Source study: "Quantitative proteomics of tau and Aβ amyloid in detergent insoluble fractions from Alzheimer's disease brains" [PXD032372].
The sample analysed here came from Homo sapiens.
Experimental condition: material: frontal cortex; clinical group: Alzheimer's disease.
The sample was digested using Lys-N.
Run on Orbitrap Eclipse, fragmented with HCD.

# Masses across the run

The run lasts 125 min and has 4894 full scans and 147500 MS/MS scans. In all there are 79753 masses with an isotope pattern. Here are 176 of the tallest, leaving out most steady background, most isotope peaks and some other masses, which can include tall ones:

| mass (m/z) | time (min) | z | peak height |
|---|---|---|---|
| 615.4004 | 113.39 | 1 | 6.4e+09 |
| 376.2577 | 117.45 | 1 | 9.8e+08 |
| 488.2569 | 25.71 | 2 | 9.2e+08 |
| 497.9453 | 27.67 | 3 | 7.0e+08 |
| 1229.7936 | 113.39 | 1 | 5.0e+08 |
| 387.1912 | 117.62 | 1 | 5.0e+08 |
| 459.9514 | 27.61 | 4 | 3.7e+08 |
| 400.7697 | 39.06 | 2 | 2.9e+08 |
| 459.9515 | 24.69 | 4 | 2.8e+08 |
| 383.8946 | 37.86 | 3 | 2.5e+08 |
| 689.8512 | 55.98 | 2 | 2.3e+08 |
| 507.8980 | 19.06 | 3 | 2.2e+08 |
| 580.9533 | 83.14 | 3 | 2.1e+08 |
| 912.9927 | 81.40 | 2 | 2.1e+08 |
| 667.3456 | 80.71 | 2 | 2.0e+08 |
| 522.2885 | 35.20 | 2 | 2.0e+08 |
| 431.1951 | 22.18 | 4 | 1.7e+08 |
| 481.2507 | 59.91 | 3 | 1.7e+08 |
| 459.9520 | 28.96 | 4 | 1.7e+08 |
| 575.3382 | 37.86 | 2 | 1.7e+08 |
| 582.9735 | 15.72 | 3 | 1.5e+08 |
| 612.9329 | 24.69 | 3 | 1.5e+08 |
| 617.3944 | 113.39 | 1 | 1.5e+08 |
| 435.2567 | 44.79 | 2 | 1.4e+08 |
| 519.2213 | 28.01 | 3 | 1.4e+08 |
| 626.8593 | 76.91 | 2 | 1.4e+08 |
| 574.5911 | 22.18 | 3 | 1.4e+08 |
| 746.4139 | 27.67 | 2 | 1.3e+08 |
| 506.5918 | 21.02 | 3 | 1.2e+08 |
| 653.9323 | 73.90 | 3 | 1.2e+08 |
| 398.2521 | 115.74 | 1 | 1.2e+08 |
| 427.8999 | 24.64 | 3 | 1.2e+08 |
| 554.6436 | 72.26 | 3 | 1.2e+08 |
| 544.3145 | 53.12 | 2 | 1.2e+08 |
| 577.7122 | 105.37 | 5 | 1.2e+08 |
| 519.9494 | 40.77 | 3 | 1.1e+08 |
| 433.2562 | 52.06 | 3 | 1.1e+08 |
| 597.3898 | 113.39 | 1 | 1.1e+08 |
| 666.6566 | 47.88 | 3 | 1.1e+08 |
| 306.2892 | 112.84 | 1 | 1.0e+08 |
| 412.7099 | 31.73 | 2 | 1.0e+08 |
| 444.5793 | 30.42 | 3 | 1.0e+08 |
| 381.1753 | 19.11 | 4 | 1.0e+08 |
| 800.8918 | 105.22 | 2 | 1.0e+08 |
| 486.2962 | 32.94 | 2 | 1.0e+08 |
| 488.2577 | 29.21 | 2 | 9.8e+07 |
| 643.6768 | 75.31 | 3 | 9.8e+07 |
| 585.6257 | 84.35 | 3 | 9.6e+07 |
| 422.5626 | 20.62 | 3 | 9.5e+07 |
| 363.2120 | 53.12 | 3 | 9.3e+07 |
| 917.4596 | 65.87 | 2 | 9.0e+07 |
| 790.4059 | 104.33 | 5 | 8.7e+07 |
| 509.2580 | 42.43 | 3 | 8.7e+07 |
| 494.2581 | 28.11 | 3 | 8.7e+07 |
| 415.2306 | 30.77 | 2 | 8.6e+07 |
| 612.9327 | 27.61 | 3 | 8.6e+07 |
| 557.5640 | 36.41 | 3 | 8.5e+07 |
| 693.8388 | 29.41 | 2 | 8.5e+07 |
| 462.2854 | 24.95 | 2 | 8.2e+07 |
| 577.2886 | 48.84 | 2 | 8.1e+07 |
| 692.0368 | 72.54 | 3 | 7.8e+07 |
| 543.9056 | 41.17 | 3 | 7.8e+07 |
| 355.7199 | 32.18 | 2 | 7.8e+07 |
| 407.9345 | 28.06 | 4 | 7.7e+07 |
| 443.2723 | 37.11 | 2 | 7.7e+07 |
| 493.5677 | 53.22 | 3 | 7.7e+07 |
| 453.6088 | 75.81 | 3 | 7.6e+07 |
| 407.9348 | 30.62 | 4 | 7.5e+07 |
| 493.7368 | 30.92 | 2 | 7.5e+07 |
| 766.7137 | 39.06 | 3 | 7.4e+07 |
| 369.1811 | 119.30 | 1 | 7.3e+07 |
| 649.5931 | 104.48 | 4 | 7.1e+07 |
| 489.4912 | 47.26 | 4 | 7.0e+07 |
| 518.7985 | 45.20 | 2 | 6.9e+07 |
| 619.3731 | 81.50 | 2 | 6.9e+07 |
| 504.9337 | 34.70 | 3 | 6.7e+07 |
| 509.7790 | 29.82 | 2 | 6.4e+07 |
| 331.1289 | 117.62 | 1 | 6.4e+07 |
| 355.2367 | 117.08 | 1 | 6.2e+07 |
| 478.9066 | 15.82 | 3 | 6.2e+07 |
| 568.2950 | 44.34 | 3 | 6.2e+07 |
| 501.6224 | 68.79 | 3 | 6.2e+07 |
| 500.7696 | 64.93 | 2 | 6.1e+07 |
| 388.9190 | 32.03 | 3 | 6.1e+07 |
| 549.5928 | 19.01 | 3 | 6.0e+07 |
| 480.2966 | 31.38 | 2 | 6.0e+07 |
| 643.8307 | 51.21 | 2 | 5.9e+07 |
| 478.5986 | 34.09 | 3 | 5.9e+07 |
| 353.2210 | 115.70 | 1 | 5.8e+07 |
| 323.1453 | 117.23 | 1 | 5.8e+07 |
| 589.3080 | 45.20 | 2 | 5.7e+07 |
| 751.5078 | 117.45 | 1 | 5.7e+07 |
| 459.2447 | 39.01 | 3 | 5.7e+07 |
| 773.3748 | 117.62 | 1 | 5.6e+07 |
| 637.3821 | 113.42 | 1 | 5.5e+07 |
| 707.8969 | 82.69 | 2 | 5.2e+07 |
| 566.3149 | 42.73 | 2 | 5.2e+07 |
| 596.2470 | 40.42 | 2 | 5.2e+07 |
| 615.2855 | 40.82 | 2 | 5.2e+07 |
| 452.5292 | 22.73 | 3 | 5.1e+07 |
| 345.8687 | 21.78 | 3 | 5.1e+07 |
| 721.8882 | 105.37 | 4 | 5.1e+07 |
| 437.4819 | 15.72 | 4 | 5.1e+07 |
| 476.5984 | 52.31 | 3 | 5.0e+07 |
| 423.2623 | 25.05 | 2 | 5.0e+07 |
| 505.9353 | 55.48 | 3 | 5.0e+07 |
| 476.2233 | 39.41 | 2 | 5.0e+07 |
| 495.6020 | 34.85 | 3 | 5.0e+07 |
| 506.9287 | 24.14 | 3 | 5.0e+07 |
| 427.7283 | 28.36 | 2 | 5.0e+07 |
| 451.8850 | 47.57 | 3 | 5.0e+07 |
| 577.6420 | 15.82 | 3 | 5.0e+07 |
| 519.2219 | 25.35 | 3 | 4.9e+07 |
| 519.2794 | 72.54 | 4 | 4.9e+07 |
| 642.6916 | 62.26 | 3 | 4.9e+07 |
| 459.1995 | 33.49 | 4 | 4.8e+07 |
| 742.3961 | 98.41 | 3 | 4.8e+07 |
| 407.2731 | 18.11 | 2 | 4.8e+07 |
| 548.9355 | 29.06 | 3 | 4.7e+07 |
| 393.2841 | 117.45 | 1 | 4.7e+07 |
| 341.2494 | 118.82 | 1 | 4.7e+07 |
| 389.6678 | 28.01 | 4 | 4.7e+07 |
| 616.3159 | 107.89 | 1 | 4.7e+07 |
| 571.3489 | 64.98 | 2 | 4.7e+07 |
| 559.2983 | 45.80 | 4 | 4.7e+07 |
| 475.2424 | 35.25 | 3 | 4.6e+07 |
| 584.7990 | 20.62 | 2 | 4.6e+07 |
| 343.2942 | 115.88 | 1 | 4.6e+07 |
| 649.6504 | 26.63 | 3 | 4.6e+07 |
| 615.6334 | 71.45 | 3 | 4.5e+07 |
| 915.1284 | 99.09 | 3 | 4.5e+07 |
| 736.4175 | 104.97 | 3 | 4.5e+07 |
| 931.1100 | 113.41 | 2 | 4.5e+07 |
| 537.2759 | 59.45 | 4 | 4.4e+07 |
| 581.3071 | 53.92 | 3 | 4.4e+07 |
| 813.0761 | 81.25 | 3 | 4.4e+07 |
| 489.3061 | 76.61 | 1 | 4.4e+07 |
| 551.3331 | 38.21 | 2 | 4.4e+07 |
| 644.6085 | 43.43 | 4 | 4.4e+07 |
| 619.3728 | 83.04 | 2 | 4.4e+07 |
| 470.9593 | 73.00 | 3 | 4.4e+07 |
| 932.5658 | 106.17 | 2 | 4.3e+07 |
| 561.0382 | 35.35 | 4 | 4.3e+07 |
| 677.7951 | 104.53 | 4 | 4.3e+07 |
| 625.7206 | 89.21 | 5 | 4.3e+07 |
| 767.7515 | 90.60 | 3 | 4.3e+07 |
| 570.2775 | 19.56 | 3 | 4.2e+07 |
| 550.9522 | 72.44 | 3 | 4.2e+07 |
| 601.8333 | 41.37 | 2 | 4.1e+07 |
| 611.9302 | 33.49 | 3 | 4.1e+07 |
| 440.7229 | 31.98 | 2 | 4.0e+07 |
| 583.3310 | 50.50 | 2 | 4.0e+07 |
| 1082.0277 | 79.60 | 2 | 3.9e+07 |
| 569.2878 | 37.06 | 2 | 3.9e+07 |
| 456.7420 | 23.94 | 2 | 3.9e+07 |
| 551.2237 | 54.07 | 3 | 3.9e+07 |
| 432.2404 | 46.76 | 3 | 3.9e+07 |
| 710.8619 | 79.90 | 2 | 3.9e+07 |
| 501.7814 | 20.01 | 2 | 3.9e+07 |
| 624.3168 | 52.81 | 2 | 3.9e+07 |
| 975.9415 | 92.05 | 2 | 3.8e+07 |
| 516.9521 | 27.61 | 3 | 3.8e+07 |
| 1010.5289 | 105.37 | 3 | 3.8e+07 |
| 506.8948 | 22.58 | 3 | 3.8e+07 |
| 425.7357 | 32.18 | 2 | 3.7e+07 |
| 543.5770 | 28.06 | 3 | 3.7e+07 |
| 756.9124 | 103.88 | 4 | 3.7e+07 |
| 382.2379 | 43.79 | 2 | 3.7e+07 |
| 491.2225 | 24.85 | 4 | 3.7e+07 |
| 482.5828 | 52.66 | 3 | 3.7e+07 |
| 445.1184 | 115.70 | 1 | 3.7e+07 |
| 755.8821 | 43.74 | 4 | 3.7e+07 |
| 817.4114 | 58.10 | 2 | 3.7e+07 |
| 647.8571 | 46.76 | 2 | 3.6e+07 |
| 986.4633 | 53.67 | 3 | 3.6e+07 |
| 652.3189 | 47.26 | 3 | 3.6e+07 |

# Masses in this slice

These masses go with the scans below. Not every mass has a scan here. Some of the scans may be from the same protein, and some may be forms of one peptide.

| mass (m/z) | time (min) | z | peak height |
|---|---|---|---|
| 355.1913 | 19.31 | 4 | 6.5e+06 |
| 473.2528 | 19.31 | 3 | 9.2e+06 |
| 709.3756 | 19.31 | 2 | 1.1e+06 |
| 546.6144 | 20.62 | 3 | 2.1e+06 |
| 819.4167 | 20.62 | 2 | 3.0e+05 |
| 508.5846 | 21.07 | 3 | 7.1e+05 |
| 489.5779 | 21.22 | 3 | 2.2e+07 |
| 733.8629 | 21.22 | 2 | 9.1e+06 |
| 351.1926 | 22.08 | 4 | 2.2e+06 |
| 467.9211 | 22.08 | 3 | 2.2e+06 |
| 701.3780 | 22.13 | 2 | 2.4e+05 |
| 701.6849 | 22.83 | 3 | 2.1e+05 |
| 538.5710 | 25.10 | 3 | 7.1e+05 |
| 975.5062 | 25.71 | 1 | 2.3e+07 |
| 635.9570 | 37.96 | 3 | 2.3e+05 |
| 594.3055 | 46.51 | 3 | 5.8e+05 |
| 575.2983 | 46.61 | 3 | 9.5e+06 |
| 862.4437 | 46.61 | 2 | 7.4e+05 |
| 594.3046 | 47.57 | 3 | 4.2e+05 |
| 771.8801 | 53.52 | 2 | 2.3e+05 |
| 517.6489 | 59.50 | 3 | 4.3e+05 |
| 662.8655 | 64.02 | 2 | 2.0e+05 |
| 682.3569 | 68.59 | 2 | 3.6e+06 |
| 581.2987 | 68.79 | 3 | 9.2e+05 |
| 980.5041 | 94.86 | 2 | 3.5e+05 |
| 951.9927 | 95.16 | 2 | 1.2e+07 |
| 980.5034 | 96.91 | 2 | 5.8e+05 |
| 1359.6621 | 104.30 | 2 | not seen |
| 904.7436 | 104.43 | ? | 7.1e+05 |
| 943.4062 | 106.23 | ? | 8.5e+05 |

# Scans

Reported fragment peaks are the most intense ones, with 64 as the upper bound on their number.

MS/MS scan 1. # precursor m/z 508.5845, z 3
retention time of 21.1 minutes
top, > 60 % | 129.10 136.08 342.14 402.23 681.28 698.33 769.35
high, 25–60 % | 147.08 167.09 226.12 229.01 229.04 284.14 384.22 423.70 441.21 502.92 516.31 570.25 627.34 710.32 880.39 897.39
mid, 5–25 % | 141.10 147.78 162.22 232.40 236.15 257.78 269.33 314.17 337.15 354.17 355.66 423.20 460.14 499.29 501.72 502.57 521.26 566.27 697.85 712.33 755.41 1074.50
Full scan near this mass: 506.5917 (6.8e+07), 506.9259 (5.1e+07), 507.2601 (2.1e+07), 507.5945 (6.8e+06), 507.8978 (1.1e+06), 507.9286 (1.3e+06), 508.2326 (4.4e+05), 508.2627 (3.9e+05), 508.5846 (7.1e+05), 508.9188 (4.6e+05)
Peak identities: 342.14 = y2 +H(cam)E | 441.21 = y3 +V | 570.25 = y4 +E | 769.35 = y6 +AQ | 897.39 = y7 +Q | 698.33 = y12 2+ | 402.23 = b4 | 499.29 = b5 +P | 627.34 = b6 +Q | 314.17 = b6 2+ | 755.41 = b7 +Q | 423.20 = y3-H2O | 681.28 = y5-NH3 | 880.39 = y7-NH3 | 384.22 = b4-H2O | 502.57 = precursor-H2O 3+ | 502.92 = precursor-NH3 3+ | 226.12 = int(PQ) | 354.17 = int(PQQ)
Peptide matches:
1) KTATPQQAQEVH(cam)E (60%)
2) KTATPQQAQEVHE(cam) (15%)
The doubt is over which residue is modified.
Source protein: Triosephosphate isomerase (TPI1, P60174), if the peptide is right

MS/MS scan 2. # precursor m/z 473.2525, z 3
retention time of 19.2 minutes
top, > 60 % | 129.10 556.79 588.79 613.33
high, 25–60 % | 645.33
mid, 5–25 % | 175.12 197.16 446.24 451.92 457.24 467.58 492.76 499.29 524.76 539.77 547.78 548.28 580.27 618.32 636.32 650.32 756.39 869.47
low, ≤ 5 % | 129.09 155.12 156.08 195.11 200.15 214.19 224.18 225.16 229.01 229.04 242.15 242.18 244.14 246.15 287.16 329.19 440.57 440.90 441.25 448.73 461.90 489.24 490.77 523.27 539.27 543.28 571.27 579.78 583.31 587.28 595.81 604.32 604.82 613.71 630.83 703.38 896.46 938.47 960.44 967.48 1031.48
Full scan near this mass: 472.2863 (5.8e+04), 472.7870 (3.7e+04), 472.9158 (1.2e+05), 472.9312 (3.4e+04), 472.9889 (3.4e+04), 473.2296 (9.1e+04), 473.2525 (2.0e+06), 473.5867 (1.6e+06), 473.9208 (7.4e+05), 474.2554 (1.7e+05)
Peak identities: 175.12 = y1 +R | 246.15 = y2 +A | 489.24 = y8 2+ | 524.76 = y9 2+ +A | 588.79 = y10 2+ +Q | 645.33 = y11 2+ +I | 242.18 = b2 +KI | 523.27 = y5-CH4SO | 960.44 = y8-NH3 | 457.24 = y8-CH4SO 2+ | 1031.48 = y9-NH3 | 492.76 = y9-CH4SO 2+ | 556.79 = y10-CH4SO 2+ | 579.78 = y10-H2O 2+ | 580.27 = y10-NH3 2+ | 613.33 = y11-CH4SO 2+ | 636.32 = y11-H2O 2+ | 224.18 = b2-H2O | 225.16 = b2-NH3 | 329.19 = b6-H2O 2+ | 214.19 = a2 | 451.92 = precursor-CH4SO 3+ | 467.58 = precursor-NH3 3+
Peptide matches:
1) KIQASFRGHM(ox)AR (99%)
Source protein: Neurogranin (NRGN, Q92686)

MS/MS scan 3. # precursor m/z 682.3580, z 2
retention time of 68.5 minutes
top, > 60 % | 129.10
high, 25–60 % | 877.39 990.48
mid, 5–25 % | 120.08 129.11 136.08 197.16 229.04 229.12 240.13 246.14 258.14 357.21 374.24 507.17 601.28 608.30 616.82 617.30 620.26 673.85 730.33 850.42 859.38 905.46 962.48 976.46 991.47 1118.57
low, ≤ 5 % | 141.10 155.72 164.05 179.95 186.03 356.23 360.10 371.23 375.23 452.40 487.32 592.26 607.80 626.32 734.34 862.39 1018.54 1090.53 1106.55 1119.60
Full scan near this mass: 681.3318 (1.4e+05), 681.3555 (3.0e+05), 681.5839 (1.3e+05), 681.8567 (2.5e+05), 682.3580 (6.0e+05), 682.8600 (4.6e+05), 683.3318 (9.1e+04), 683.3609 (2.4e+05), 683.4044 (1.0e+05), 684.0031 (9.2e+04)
Peak identities: 246.14 = y2 +NL | 374.24 = y3 +K | 487.32 = y4 +I | 1106.55 = y9 | 258.14 = b2 +KE | 371.23 = b3 +I | 601.28 = b5 +DD | 730.33 = b6 +E | 877.39 = b7 +F | 990.48 = b8 +I | 1118.57 = b9 +K | 616.82 = b10 2+ +N | 229.12 = y2-NH3 | 357.21 = y3-NH3 | 976.46 = y8-NH3 | 240.13 = b2-H2O | 859.38 = b7-H2O | 607.80 = b10-H2O 2+ | 608.30 = b10-NH3 2+ | 962.48 = a8 | 673.85 = precursor-NH3 2+ | 360.10 = int(DDE) | 507.17 = int(DDEF) | 120.08 = imm F
Peptide matches:
1) KEIDDEFIKNL (99%)
Source protein: Atlastin-1 (ATL1, Q8WXF7)

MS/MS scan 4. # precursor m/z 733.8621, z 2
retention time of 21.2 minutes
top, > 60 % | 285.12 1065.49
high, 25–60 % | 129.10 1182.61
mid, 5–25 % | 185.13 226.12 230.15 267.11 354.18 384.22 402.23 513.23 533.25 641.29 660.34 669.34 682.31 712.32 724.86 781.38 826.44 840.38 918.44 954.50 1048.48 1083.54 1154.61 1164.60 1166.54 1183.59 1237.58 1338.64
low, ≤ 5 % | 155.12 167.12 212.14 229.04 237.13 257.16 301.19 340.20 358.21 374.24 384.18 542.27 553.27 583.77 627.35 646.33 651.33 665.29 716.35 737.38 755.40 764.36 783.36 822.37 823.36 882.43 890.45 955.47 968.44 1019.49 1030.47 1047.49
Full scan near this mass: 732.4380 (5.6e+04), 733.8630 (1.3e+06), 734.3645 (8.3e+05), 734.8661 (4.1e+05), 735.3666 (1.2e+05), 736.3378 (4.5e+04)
Peak identities: 285.12 = y2 +HE | 513.23 = y4 +EV | 641.29 = y5 +Q | 712.32 = y6 +A | 840.38 = y7 +Q | 968.44 = y8 +Q | 1065.49 = y9 +P | 533.25 = y9 2+ | 1166.54 = y10 +T | 583.77 = y10 2+ | 1237.58 = y11 +A | 1338.64 = y12 +T | 230.15 = b2 +KT | 301.19 = b3 +A | 402.23 = b4 +T | 627.35 = b6 +PQ | 755.40 = b7 +Q | 826.44 = b8 +A | 954.50 = b9 +Q | 1083.54 = b10 +E | 542.27 = b10 2+ | 1182.61 = b11 +V | 660.34 = b12 2+ +H | 267.11 = y2-H2O | 822.37 = y7-H2O | 823.36 = y7-NH3 | 1047.49 = y9-H2O | 1048.48 = y9-NH3 | 212.14 = b2-H2O | 384.22 = b4-H2O | 737.38 = b7-H2O | 1164.60 = b11-H2O | 651.33 = b12-H2O 2+ | 374.24 = a4 | 1154.61 = a11 | 724.86 = precursor-H2O 2+ | 226.12 = int(PQ) | 237.13 = int(VH) | 354.18 = int(PQQ) | 682.31 = int(PQQAQE)
Peptide matches:
1) KTATPQQAQEVHE (99%)
Source protein: Triosephosphate isomerase (TPI1, P60174)

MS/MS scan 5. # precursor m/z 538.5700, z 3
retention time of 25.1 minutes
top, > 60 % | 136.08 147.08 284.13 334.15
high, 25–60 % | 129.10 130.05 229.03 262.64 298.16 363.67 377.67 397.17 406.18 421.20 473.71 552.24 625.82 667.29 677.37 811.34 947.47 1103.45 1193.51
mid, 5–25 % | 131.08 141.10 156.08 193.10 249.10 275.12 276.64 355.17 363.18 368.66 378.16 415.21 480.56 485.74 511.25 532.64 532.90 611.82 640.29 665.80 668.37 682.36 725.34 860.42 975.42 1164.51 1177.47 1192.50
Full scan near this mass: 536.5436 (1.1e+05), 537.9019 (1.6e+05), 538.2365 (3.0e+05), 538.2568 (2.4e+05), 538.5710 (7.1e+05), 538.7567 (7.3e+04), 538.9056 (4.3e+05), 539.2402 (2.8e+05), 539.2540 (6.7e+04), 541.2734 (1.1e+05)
Peak identities: no assignments
Peptide matches: unidentified

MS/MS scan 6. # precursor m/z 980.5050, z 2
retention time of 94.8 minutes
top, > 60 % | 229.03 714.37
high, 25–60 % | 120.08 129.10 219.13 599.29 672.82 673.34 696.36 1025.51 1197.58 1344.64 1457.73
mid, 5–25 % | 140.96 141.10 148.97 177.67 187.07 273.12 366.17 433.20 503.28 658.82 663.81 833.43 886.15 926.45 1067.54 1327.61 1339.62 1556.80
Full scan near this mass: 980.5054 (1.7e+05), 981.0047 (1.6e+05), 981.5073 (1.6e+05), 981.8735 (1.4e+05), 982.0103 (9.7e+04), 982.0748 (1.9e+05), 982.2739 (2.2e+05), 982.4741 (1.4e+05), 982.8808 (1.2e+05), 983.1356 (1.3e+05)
Peak identities: 219.13 = y2 +SL | 503.28 = y6 | 714.37 = b6 | 926.45 = b8 +PD | 1025.51 = b9 +V | 1197.58 = b11 +DG | 599.29 = b11 2+ | 1344.64 = b12 +F | 672.82 = b12 2+ | 1457.73 = b13 +L | 1556.80 = b14 +V | 696.36 = b6-H2O | 1327.61 = b12-NH3 | 663.81 = b12-H2O 2+ | 273.12 = int(GGAS) | 120.08 = imm F
Peptide matches:
1) KE(cam)LASQPDVDGFLVGGASL (35%)
Source protein: Triosephosphate isomerase (TPI1, P60174), if the peptide is right

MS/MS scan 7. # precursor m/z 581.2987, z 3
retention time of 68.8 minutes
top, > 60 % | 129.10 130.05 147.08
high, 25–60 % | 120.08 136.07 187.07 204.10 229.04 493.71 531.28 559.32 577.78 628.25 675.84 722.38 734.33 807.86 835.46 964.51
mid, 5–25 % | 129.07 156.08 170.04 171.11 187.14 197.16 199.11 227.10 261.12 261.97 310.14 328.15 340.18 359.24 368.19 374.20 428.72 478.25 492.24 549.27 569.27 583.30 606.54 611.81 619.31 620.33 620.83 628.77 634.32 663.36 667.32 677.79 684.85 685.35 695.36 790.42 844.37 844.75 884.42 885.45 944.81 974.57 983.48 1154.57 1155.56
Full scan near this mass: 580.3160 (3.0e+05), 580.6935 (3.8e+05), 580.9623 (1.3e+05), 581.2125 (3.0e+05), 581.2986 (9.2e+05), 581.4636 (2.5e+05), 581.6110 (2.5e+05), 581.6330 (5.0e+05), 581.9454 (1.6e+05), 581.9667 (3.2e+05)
Peak identities: 147.08 = y1 +Q | 204.10 = y2 +G | 261.12 = y3 +G | 374.20 = y4 +L | 884.42 = b7 | 983.48 = b8 +V | 492.24 = b8 2+ | 549.27 = b9 2+ +N | 577.78 = b10 2+ +G | 634.32 = b11 2+ +L | 684.85 = b12 2+ +T | 129.07 = y1-H2O | 130.05 = y1-NH3 | 187.07 = y2-NH3 | 227.10 = b2-NH3 | 569.27 = b10-NH3 2+ | 675.84 = b12-H2O 2+ | 120.08 = imm F | 136.07 = imm Y | 685.35 = b12 2+ M+1
Peptide matches:
1) KDRSSFYVNGLTLGGQ (99%)
Source protein: Profilin-1 (PFN1, P07737)

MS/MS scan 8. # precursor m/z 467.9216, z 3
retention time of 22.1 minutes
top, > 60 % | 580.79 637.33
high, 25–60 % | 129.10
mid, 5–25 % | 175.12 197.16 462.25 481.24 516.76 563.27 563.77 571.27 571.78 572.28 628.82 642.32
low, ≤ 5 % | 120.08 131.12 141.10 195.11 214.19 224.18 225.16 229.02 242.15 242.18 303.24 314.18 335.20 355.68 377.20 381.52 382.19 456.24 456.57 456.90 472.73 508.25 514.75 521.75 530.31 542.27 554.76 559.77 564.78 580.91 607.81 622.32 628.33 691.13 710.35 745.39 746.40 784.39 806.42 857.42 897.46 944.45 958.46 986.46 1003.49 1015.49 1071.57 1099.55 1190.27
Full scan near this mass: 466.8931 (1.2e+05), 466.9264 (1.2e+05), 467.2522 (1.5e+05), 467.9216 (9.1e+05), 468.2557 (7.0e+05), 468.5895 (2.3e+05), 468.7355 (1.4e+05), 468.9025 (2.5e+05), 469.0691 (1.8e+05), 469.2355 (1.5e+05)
Against scan 2, the neutral mass is about 15.99 Da lighter. Shared peaks include scan 2's b2 and y1. Shifted by that mass, divided by the ion's charge: that scan's y8 2+ to 481.24, y9 2+ to 516.76, y10 2+ to 580.79, y11 2+ to 637.33.
Peak identities: 175.12 = y1 +R | 377.20 = y3 +MA | 571.27 = y5 +GH | 481.24 = y8 2+ +SFR | 516.76 = y9 2+ +A | 580.79 = y10 2+ +Q | 637.33 = y11 2+ +I | 242.18 = b2 +KI | 710.35 = y6-NH3 | 355.68 = y6-NH3 2+ | 857.42 = y7-NH3 | 944.45 = y8-NH3 | 472.73 = y8-NH3 2+ | 1015.49 = y9-NH3 | 508.25 = y9-NH3 2+ | 571.78 = y10-H2O 2+ | 572.28 = y10-NH3 2+ | 628.82 = y11-NH3 2+ | 224.18 = b2-H2O | 225.16 = b2-NH3 | 214.19 = a2 | 462.25 = precursor-NH3 3+ | 242.15 = int(IQ) | 120.08 = imm F
Peptide matches:
1) KIQASFRGHMAR (99%)
Source protein: Neurogranin (NRGN, Q92686)

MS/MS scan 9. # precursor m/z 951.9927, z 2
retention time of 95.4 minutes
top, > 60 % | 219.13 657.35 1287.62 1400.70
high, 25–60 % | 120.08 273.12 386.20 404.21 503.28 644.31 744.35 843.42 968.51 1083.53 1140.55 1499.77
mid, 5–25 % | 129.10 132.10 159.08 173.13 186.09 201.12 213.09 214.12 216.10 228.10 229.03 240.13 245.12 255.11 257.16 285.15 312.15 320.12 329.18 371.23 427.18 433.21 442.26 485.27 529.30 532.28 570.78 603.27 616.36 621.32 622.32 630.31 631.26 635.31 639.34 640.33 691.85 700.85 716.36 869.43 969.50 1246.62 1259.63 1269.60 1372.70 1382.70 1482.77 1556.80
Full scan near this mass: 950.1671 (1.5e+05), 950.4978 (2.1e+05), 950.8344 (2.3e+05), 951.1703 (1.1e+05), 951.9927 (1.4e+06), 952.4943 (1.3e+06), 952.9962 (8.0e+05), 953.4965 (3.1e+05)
Peak identities: 132.10 = y1 +L | 219.13 = y2 +S | 404.21 = y5 +GGA | 503.28 = y6 +V | 616.36 = y7 +L | 1246.62 = y13 | 371.23 = b3 +KEL | 442.26 = b4 +A | 529.30 = b5 +S | 657.35 = b6 +Q | 869.43 = b8 +PD | 968.51 = b9 +V | 1083.53 = b10 +D | 1140.55 = b11 +G | 570.78 = b11 2+ | 1287.62 = b12 +F | 644.31 = b12 2+ | 1400.70 = b13 +L | 700.85 = b13 2+ | 1499.77 = b14 +V | 1556.80 = b15 +G | 201.12 = y2-H2O | 329.18 = y4-H2O | 386.20 = y5-H2O | 485.27 = y6-H2O | 240.13 = b2-H2O | 639.34 = b6-H2O | 640.33 = b6-NH3 | 1269.60 = b12-H2O | 635.31 = b12-H2O 2+ | 1382.70 = b13-H2O | 691.85 = b13-H2O 2+ | 1372.70 = a13 | 159.08 = int(AS) | 186.09 = int(GGA) | 213.09 = int(PD) | 214.12 = int(VGG) | 216.10 = int(SQ) | 273.12 = int(GGAS) | 285.15 = int(VGGA) | 312.15 = int(PDV) | 320.12 = int(DGF) | 427.18 = int(PDVD) | 433.21 = int(DGFL) | 120.08 = imm F
Peptide matches:
1) KELASQPDVDGFLVGGASL (99%)
Source protein: Triosephosphate isomerase (TPI1, P60174)

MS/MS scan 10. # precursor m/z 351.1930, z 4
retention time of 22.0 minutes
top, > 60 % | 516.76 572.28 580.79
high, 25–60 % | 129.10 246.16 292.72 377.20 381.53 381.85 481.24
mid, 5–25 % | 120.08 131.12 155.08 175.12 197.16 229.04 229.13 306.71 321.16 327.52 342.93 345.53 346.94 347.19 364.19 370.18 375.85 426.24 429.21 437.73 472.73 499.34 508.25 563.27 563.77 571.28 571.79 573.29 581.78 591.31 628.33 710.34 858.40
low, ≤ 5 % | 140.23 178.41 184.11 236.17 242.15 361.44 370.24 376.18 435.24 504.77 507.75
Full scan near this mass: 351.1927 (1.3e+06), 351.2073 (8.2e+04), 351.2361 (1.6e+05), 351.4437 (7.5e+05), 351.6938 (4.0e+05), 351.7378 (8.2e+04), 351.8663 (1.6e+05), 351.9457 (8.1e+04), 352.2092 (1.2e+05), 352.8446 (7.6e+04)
The same neutral mass as scan 8, at another charge and at about the same time. Shared peaks include scan 8's y1, y3, y5, y8 2+, y9 2+ and y10 2+.
Peak identities: 175.12 = y1 +R | 246.16 = y2 +A | 377.20 = y3 +M | 571.28 = y5 +GH | 364.19 = y6 2+ +R | 437.73 = y7 2+ +F | 481.24 = y8 2+ +S | 321.16 = y8 3+ | 516.76 = y9 2+ +A | 580.79 = y10 2+ +Q | 370.24 = b3 +KIQ | 229.13 = y2-NH3 | 429.21 = y7-NH3 2+ | 472.73 = y8-NH3 2+ | 507.75 = y9-H2O 2+ | 508.25 = y9-NH3 2+ | 571.79 = y10-H2O 2+ | 572.28 = y10-NH3 2+ | 628.33 = y11-H2O 2+ | 504.77 = b9-NH3 2+ | 346.94 = precursor-NH3 4+ | 242.15 = int(IQ) | 120.08 = imm F | 347.19 = precursor-NH3 4+ M+1
Peptide matches:
1) KIQASFRGHMAR (99%)
Source protein: Neurogranin (NRGN, Q92686)

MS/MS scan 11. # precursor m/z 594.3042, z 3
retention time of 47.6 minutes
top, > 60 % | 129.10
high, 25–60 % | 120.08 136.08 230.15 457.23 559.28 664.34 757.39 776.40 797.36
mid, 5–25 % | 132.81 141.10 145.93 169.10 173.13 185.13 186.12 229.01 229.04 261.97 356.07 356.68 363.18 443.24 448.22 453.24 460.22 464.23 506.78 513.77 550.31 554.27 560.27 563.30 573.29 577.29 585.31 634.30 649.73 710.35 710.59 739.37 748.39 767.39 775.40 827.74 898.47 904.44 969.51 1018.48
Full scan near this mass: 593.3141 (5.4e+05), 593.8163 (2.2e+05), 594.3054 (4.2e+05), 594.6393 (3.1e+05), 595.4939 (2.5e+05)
Peak identities: 363.18 = y3 +KTD | 464.23 = y4 +T | 563.30 = y5 +V | 664.34 = y6 +T | 186.12 = b1 +(cam)-K | 559.28 = b6 | 757.39 = b8 +PT | 904.44 = b9 +F | 1018.48 = b10 +N | 739.37 = b8-H2O | 460.22 = int(PTFN) | 120.08 = imm F
Peptide matches:
1) (cam)-KSTGGAPTFNVTVTKTD (30%)
2) K(cam)STGGAPTFNVTVTKTD (25%)
The doubt is over which residue is modified.
Source protein: Profilin-1 (PFN1, P07737), if the peptide is right

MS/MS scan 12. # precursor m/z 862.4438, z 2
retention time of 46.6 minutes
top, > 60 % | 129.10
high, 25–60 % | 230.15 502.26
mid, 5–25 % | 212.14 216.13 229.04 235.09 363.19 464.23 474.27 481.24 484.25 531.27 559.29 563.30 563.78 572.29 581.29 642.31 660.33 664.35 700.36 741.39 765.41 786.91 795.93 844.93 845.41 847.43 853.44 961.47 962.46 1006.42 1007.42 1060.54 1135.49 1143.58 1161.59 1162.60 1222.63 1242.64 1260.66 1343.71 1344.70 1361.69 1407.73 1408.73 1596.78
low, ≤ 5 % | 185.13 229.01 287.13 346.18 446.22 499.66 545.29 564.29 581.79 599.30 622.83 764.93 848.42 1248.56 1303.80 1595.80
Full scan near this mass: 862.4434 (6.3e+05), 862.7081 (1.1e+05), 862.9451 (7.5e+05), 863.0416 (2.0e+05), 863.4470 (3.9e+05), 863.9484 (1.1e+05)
Peak identities: 235.09 = y2 +TD | 363.19 = y3 +K | 464.23 = y4 +T | 563.30 = y5 +V | 664.35 = y6 +T | 1222.63 = y11 | 1407.73 = y14 +GGA | 1595.80 = y16 +ST | 216.13 = b2 +KS | 502.26 = b6 | 700.36 = b8 +PT | 847.43 = b9 +F | 961.47 = b10 +N | 481.24 = b10 2+ | 1060.54 = b11 +V | 1161.59 = b12 +T | 581.29 = b12 2+ | 1260.66 = b13 +V | 1361.69 = b14 +T | 795.93 = b16 2+ +KT | 446.22 = y4-H2O | 545.29 = y5-H2O | 484.25 = b6-H2O | 1143.58 = b12-H2O | 572.29 = b12-H2O 2+ | 1242.64 = b13-H2O | 1343.71 = b14-H2O | 1344.70 = b14-NH3 | 786.91 = b16-H2O 2+ | 474.27 = a6 | 853.44 = precursor-H2O 2+ | 212.14 = int(TK-H2O) | 230.15 = int(TK) | 346.18 = int(PTF) | 559.29 = int(PTFNV) | 660.33 = int(PTFNVT) | 1162.60 = b12 M+1 | 1408.73 = y14 M+1
Peptide matches:
1) KSTGGAPTFNVTVTKTD (99%)
Source protein: Profilin-1 (PFN1, P07737)

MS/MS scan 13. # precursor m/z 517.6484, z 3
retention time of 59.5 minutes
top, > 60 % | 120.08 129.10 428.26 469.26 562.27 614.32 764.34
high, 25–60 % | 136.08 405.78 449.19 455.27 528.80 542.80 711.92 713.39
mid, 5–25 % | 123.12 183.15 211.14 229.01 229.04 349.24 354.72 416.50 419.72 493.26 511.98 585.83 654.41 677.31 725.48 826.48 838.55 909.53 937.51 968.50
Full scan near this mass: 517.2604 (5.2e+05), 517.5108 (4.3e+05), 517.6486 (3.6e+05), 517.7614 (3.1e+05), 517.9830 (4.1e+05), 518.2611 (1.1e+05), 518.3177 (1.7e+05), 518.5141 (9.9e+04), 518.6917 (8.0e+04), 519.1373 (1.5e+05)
Peak identities: 428.26 = y4 | 614.32 = y6 +GE | 713.39 = y7 +V | 826.48 = y8 +L | 654.41 = y12 2+ | 711.92 = y13 2+ +D | 725.48 = b6 | 838.55 = b7 +L | 354.72 = b6-NH3 2+ | 511.98 = precursor-NH3 3+
Peptide matches:
1) KDVRILLVGEPRVG (90%)
Source protein: Mitochondrial Rho GTPase 1 (RHOT1, Q8IXI2)

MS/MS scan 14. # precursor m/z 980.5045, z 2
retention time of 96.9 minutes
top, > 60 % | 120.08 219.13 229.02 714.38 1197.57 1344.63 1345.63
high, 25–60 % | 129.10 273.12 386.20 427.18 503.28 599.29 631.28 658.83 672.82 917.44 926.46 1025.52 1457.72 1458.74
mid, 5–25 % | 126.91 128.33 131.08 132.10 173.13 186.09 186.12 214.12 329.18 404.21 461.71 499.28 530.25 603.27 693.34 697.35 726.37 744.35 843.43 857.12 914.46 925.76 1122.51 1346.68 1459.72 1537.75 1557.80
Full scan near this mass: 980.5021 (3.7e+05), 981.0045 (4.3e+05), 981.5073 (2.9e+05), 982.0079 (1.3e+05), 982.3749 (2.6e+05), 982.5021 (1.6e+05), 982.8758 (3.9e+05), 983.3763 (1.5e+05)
Peak identities: 132.10 = y1 +L | 219.13 = y2 +S | 404.21 = y5 +GGA | 503.28 = y6 +V | 499.28 = b4 | 714.38 = b6 +SQ | 926.46 = b8 +PD | 1025.52 = b9 +V | 1197.57 = b11 +DG | 599.29 = b11 2+ | 1344.63 = b12 +F | 672.82 = b12 2+ | 1457.72 = b13 +L | 329.18 = y4-H2O | 386.20 = y5-H2O | 697.35 = b6-NH3 | 186.09 = int(GGA) | 214.12 = int(VGG) | 273.12 = int(GGAS) | 427.18 = int(PDVD) | 120.08 = imm F | 1345.63 = b12 M+1 | 1458.74 = b13 M+1
Peptide matches:
1) KE(cam)LASQPDVDGFLVGGASL (40%)
2) (cam)-KELASQPDVDGFLVGGASL (25%)
3) K(cam)ELASQPDVDGFLVGGASL (20%)
The doubt is over which residue is modified.
Source protein: Triosephosphate isomerase (TPI1, P60174), if the peptide is right

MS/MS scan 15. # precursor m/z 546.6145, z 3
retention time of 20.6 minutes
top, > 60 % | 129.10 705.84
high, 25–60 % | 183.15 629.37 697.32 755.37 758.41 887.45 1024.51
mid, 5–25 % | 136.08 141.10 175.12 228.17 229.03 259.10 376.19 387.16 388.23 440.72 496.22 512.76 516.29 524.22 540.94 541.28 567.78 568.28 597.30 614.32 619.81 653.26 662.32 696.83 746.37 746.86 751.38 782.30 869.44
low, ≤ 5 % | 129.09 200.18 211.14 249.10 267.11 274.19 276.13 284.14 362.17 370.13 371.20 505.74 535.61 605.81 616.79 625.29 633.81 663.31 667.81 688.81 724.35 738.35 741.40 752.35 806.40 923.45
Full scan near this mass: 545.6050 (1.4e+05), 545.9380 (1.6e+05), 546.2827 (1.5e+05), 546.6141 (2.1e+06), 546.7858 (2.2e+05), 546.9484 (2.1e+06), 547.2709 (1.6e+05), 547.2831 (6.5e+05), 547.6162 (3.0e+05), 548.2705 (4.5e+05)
Peak identities: 175.12 = y1 +R | 274.19 = y2 +V | 388.23 = y3 +N | 516.29 = y4 +Q | 629.37 = y5 +L | 758.41 = y6 +E | 887.45 = y7 +E | 1024.51 = y8 +H | 512.76 = y8 2+ | 633.81 = y10 2+ +NQ | 662.32 = y11 2+ +G | 705.84 = y12 2+ +S | 755.37 = y13 2+ +V | 228.17 = b2 +KV | 614.32 = b6 | 751.38 = b7 +H | 376.19 = b7 2+ | 440.72 = b8 2+ +E | 371.20 = y3-NH3 | 869.44 = y7-H2O | 567.78 = y9-H2O 2+ | 625.29 = y10-NH3 2+ | 696.83 = y12-H2O 2+ | 697.32 = y12-NH3 2+ | 746.37 = y13-H2O 2+ | 746.86 = y13-NH3 2+ | 211.14 = b2-NH3 | 597.30 = b6-NH3 | 200.18 = a2 | 540.94 = precursor-NH3 3+ | 249.10 = int(HE-H2O) | 259.10 = int(SGN) | 267.11 = int(HE) | 387.16 = int(SGNQ)
Peptide matches:
1) KVSGNQHEELQNVR (99%)
Source protein: Atlastin-1 (ATL1, Q8WXF7)

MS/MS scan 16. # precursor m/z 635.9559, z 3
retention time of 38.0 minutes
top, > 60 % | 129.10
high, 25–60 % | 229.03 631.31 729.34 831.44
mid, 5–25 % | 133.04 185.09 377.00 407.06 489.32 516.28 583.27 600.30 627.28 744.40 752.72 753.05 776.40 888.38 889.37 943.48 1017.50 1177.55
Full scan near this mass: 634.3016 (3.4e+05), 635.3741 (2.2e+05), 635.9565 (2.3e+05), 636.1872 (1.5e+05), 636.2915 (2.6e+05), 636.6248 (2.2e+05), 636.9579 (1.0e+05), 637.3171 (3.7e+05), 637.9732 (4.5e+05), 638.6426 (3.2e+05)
Peak identities: 516.28 = y4 | 631.31 = y5 +D | 744.40 = y6 +I | 831.44 = y7 +S | 1017.50 = y9 +GE | 600.30 = b5 | 729.34 = b6 +E | 889.37 = b7 +C(cam) | 185.09 = b3-H2O 2+ | 583.27 = b5-NH3 | 133.04 = imm C(cam)
Peptide matches:
1) KEEVNEC(cam)GESIDRNNL (90%)
Source protein: Pleckstrin homology domain-containing family A member 1 (PLEKHA1, Q9HB21)

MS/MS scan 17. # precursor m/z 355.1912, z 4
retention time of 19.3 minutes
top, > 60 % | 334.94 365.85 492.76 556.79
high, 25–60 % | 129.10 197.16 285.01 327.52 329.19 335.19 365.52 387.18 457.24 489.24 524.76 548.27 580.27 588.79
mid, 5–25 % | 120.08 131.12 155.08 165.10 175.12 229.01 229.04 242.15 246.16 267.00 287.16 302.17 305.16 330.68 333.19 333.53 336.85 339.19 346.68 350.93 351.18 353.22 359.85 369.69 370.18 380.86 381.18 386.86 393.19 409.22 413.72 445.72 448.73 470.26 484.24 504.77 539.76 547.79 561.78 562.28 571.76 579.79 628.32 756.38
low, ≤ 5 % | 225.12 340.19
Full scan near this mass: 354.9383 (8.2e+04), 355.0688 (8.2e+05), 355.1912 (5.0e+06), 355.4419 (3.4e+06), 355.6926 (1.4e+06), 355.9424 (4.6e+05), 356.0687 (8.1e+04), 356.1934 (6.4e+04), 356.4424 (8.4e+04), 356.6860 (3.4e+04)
Same neutral mass as scan 2, at another charge and at about the same time. Shared peaks include scan 2's y1, y2, y8 2+, y9 2+ and y10 2+.
Peak identities: 175.12 = y1 +R | 246.16 = y2 +A | 393.19 = y3 +M(ox) | 445.72 = y7 2+ | 489.24 = y8 2+ +S | 524.76 = y9 2+ +A | 588.79 = y10 2+ +Q | 413.72 = y7-CH4SO 2+ | 457.24 = y8-CH4SO 2+ | 492.76 = y9-CH4SO 2+ | 556.79 = y10-CH4SO 2+ | 579.79 = y10-H2O 2+ | 580.27 = y10-NH3 2+ | 353.22 = b3-NH3 | 329.19 = b6-H2O 2+ | 504.77 = b9-NH3 2+ | 339.19 = precursor-CH4SO 4+ | 350.93 = precursor-NH3 4+ | 351.18 = int(RGH) | 120.08 = imm F
Peptide matches:
1) KIQASFRGHM(ox)AR (99%)
Source protein: Neurogranin (NRGN, Q92686)

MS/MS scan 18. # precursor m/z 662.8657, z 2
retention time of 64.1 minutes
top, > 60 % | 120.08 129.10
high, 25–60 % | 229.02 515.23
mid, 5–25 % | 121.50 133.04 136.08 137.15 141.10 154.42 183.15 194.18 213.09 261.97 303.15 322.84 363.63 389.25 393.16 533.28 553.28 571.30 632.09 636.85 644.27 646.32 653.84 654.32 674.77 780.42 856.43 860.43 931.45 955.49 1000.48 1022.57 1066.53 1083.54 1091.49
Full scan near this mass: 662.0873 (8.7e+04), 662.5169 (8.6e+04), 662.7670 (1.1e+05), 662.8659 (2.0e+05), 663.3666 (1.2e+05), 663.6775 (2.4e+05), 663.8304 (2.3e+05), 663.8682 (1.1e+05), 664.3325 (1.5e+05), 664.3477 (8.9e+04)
Peak identities: 303.15 = y2 +HF | 515.23 = y4 +PD | 644.27 = y5 +E | 856.43 = y7 +LV | 955.49 = y8 +V | 1083.54 = y9 +Q | 1022.57 = b9 | 1066.53 = y9-NH3 | 120.08 = imm F
Peptide matches:
1) KIQVLVEPDHF (99%)
Source protein: Galectin-3 (LGALS3, P17931)

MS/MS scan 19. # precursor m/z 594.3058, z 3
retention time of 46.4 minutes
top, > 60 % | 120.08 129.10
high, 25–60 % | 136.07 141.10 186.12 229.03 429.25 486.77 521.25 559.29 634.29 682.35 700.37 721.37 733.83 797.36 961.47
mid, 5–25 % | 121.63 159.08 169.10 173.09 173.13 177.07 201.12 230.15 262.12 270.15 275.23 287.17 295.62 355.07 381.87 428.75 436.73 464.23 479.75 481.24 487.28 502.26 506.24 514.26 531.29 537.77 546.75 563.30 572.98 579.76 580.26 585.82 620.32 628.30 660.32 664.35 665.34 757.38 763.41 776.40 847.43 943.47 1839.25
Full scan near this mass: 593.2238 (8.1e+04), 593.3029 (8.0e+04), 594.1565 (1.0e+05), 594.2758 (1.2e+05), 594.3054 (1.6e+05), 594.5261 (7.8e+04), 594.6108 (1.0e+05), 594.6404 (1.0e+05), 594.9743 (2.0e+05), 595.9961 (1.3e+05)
Peak identities: 521.25 = y4 | 620.32 = y5 +V | 721.37 = y6 +T | 502.26 = b6 | 700.37 = b8 +PT | 847.43 = b9 +F | 961.47 = b10 +N | 481.24 = b10 2+ | 682.35 = b8-H2O | 943.47 = b10-H2O | 270.15 = int(APT) | 559.29 = int(PTFNV) | 120.08 = imm F
Peptide matches:
1) KSTGGAPTFNVTVTK(cam)TD (20%)
2) KSTGGAPTFNVTVTKTD(cam) (15%)
The doubt is over which residue is modified.
Source protein: Profilin-1 (PFN1, P07737), if the peptide is right

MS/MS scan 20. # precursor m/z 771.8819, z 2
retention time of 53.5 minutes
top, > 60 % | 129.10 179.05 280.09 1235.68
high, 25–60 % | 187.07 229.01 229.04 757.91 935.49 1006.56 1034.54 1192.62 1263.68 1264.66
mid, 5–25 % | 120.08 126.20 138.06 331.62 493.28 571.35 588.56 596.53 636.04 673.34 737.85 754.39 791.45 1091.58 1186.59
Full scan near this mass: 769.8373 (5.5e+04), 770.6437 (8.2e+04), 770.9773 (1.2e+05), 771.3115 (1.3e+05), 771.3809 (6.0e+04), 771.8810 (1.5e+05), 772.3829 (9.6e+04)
Peak identities: 179.05 = y1 +C(cam) | 280.09 = y2 +T | 571.35 = b5 | 791.45 = b7 +YG | 935.49 = b9 +GS | 1034.54 = b10 +V | 1192.62 = b12 +TG | 1263.68 = b13 +A | 1006.56 = a10
Peptide matches:
1) STRIIYGGSVTGATC(cam) (99%)
Source protein: Triosephosphate isomerase (TPI1, P60174)

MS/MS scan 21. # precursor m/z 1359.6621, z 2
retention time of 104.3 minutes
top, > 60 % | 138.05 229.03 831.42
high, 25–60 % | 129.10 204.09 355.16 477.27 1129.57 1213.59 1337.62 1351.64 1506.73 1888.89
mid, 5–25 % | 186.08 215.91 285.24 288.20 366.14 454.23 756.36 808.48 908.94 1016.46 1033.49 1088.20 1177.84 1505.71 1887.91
Peak identities: 477.27 = y4 | 831.42 = y7 +PEQ | 1213.59 = y11 | 756.36 = b8 | 1016.46 = b10 +PY | 1129.57 = b11 +I | 1505.71 = b14 +FQT | 1887.91 = b18 | 355.16 = int(PEQ) | 454.23 = int(VPEQ) | 1506.73 = b14 M+1
Peptide matches:
1) KGAGPESEPYIFQTPEGVPEQPTFL (90%)
Source protein: Neural cell adhesion molecule L1-like protein (CHL1, O00533)

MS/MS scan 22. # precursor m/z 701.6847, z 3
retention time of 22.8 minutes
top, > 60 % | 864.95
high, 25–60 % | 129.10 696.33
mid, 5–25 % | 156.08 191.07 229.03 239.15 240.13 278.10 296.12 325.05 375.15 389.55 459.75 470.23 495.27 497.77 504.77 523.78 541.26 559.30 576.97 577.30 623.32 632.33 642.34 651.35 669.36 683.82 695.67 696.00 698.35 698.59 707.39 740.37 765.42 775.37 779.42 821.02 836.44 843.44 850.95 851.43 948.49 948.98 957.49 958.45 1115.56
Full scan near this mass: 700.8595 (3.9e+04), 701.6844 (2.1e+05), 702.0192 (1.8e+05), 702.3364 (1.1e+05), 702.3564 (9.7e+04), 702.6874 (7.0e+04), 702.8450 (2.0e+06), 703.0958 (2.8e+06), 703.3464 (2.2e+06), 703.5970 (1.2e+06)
Peak identities: 191.07 = y2 +GD | 278.10 = y3 +S | 375.15 = y4 +P | 958.45 = y12 | 707.39 = b8 | 459.75 = b11 2+ +PGG | 495.27 = b12 2+ +A | 523.78 = b13 2+ +G | 779.42 = b19 2+ | 836.44 = b21 2+ +GG | 864.95 = b22 2+ +G | 948.49 = b24-NH3 2+ | 695.67 = precursor-H2O 3+ | 696.00 = precursor-NH3 3+
Peptide matches:
1) RKGPGPGGPGGAGVARGGAGGGPSGD (90%)
Source protein: Neurogranin (NRGN, Q92686)

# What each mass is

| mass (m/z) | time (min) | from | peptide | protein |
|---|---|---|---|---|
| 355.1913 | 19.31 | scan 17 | KIQASFRGHM(ox)AR | NRGN |
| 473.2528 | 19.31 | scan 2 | KIQASFRGHM(ox)AR | NRGN |
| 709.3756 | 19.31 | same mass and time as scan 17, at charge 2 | KIQASFRGHM(ox)AR | NRGN |
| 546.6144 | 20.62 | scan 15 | KVSGNQHEELQNVR | ATL1 |
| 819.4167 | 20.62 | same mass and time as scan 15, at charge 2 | KVSGNQHEELQNVR | ATL1 |
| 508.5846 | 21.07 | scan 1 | KTATPQQAQEVH(cam)E (uncertain) | TPI1, if the peptide is right |
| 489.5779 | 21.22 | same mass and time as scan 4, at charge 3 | KTATPQQAQEVHE | TPI1 |
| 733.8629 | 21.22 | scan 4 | KTATPQQAQEVHE | TPI1 |
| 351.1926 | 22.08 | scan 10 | KIQASFRGHMAR | NRGN |
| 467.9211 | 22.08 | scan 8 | KIQASFRGHMAR | NRGN |
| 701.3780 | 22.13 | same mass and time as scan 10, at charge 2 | KIQASFRGHMAR | NRGN |
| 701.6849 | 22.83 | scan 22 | RKGPGPGGPGGAGVARGGAGGGPSGD | NRGN |
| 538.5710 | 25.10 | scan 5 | unknown | - |
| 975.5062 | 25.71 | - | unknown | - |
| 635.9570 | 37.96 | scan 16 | KEEVNEC(cam)GESIDRNNL | PLEKHA1 |
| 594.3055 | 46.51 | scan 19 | KSTGGAPTFNVTVTK(cam)TD (only a guess) | PFN1, if the peptide is right |
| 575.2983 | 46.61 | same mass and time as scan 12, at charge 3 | KSTGGAPTFNVTVTKTD | PFN1 |
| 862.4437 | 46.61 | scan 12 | KSTGGAPTFNVTVTKTD | PFN1 |
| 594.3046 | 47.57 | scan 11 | (cam)-KSTGGAPTFNVTVTKTD (only a guess) | PFN1, if the peptide is right |
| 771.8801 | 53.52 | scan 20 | STRIIYGGSVTGATC(cam) | TPI1 |
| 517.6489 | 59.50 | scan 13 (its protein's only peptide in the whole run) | KDVRILLVGEPRVG | RHOT1 (rests on one peptide) |
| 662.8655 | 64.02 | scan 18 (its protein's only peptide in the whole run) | KIQVLVEPDHF | LGALS3 (rests on one peptide) |
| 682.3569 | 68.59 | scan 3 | KEIDDEFIKNL | ATL1 |
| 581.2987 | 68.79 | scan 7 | KDRSSFYVNGLTLGGQ | PFN1 |
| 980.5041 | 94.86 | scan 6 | KE(cam)LASQPDVDGFLVGGASL (only a guess) | TPI1, if the peptide is right |
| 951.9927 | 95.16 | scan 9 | KELASQPDVDGFLVGGASL | TPI1 |
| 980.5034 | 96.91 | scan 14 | KE(cam)LASQPDVDGFLVGGASL (only a guess) | TPI1, if the peptide is right |
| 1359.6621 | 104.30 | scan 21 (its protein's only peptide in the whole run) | KGAGPESEPYIFQTPEGVPEQPTFL | CHL1 (rests on one peptide) |
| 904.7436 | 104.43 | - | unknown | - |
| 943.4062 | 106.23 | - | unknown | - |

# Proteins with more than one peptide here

- Scans 2, 8, 10, 17 and 22: 2 peptides of Neurogranin (NRGN, Q92686). These scans cover residues 32-43 and 53-78 of its 78 residues.
- Scans 3 and 15: 2 peptides of Atlastin-1 (ATL1, Q8WXF7). These scans cover residues 241-254 and 287-297 of its 558 residues.
- Scans 4, 9 and 20: 3 peptides of Triosephosphate isomerase (TPI1, P60174). These scans cover residues 175-187 and 204-237 of its 249 residues. Scans 1, 6 and 14 may belong here too.
- Scans 7 and 12: 2 peptides of Profilin-1 (PFN1, P07737). These scans cover residues 54-69 and 91-107 of its 140 residues. Scans 11 and 19 may belong here too.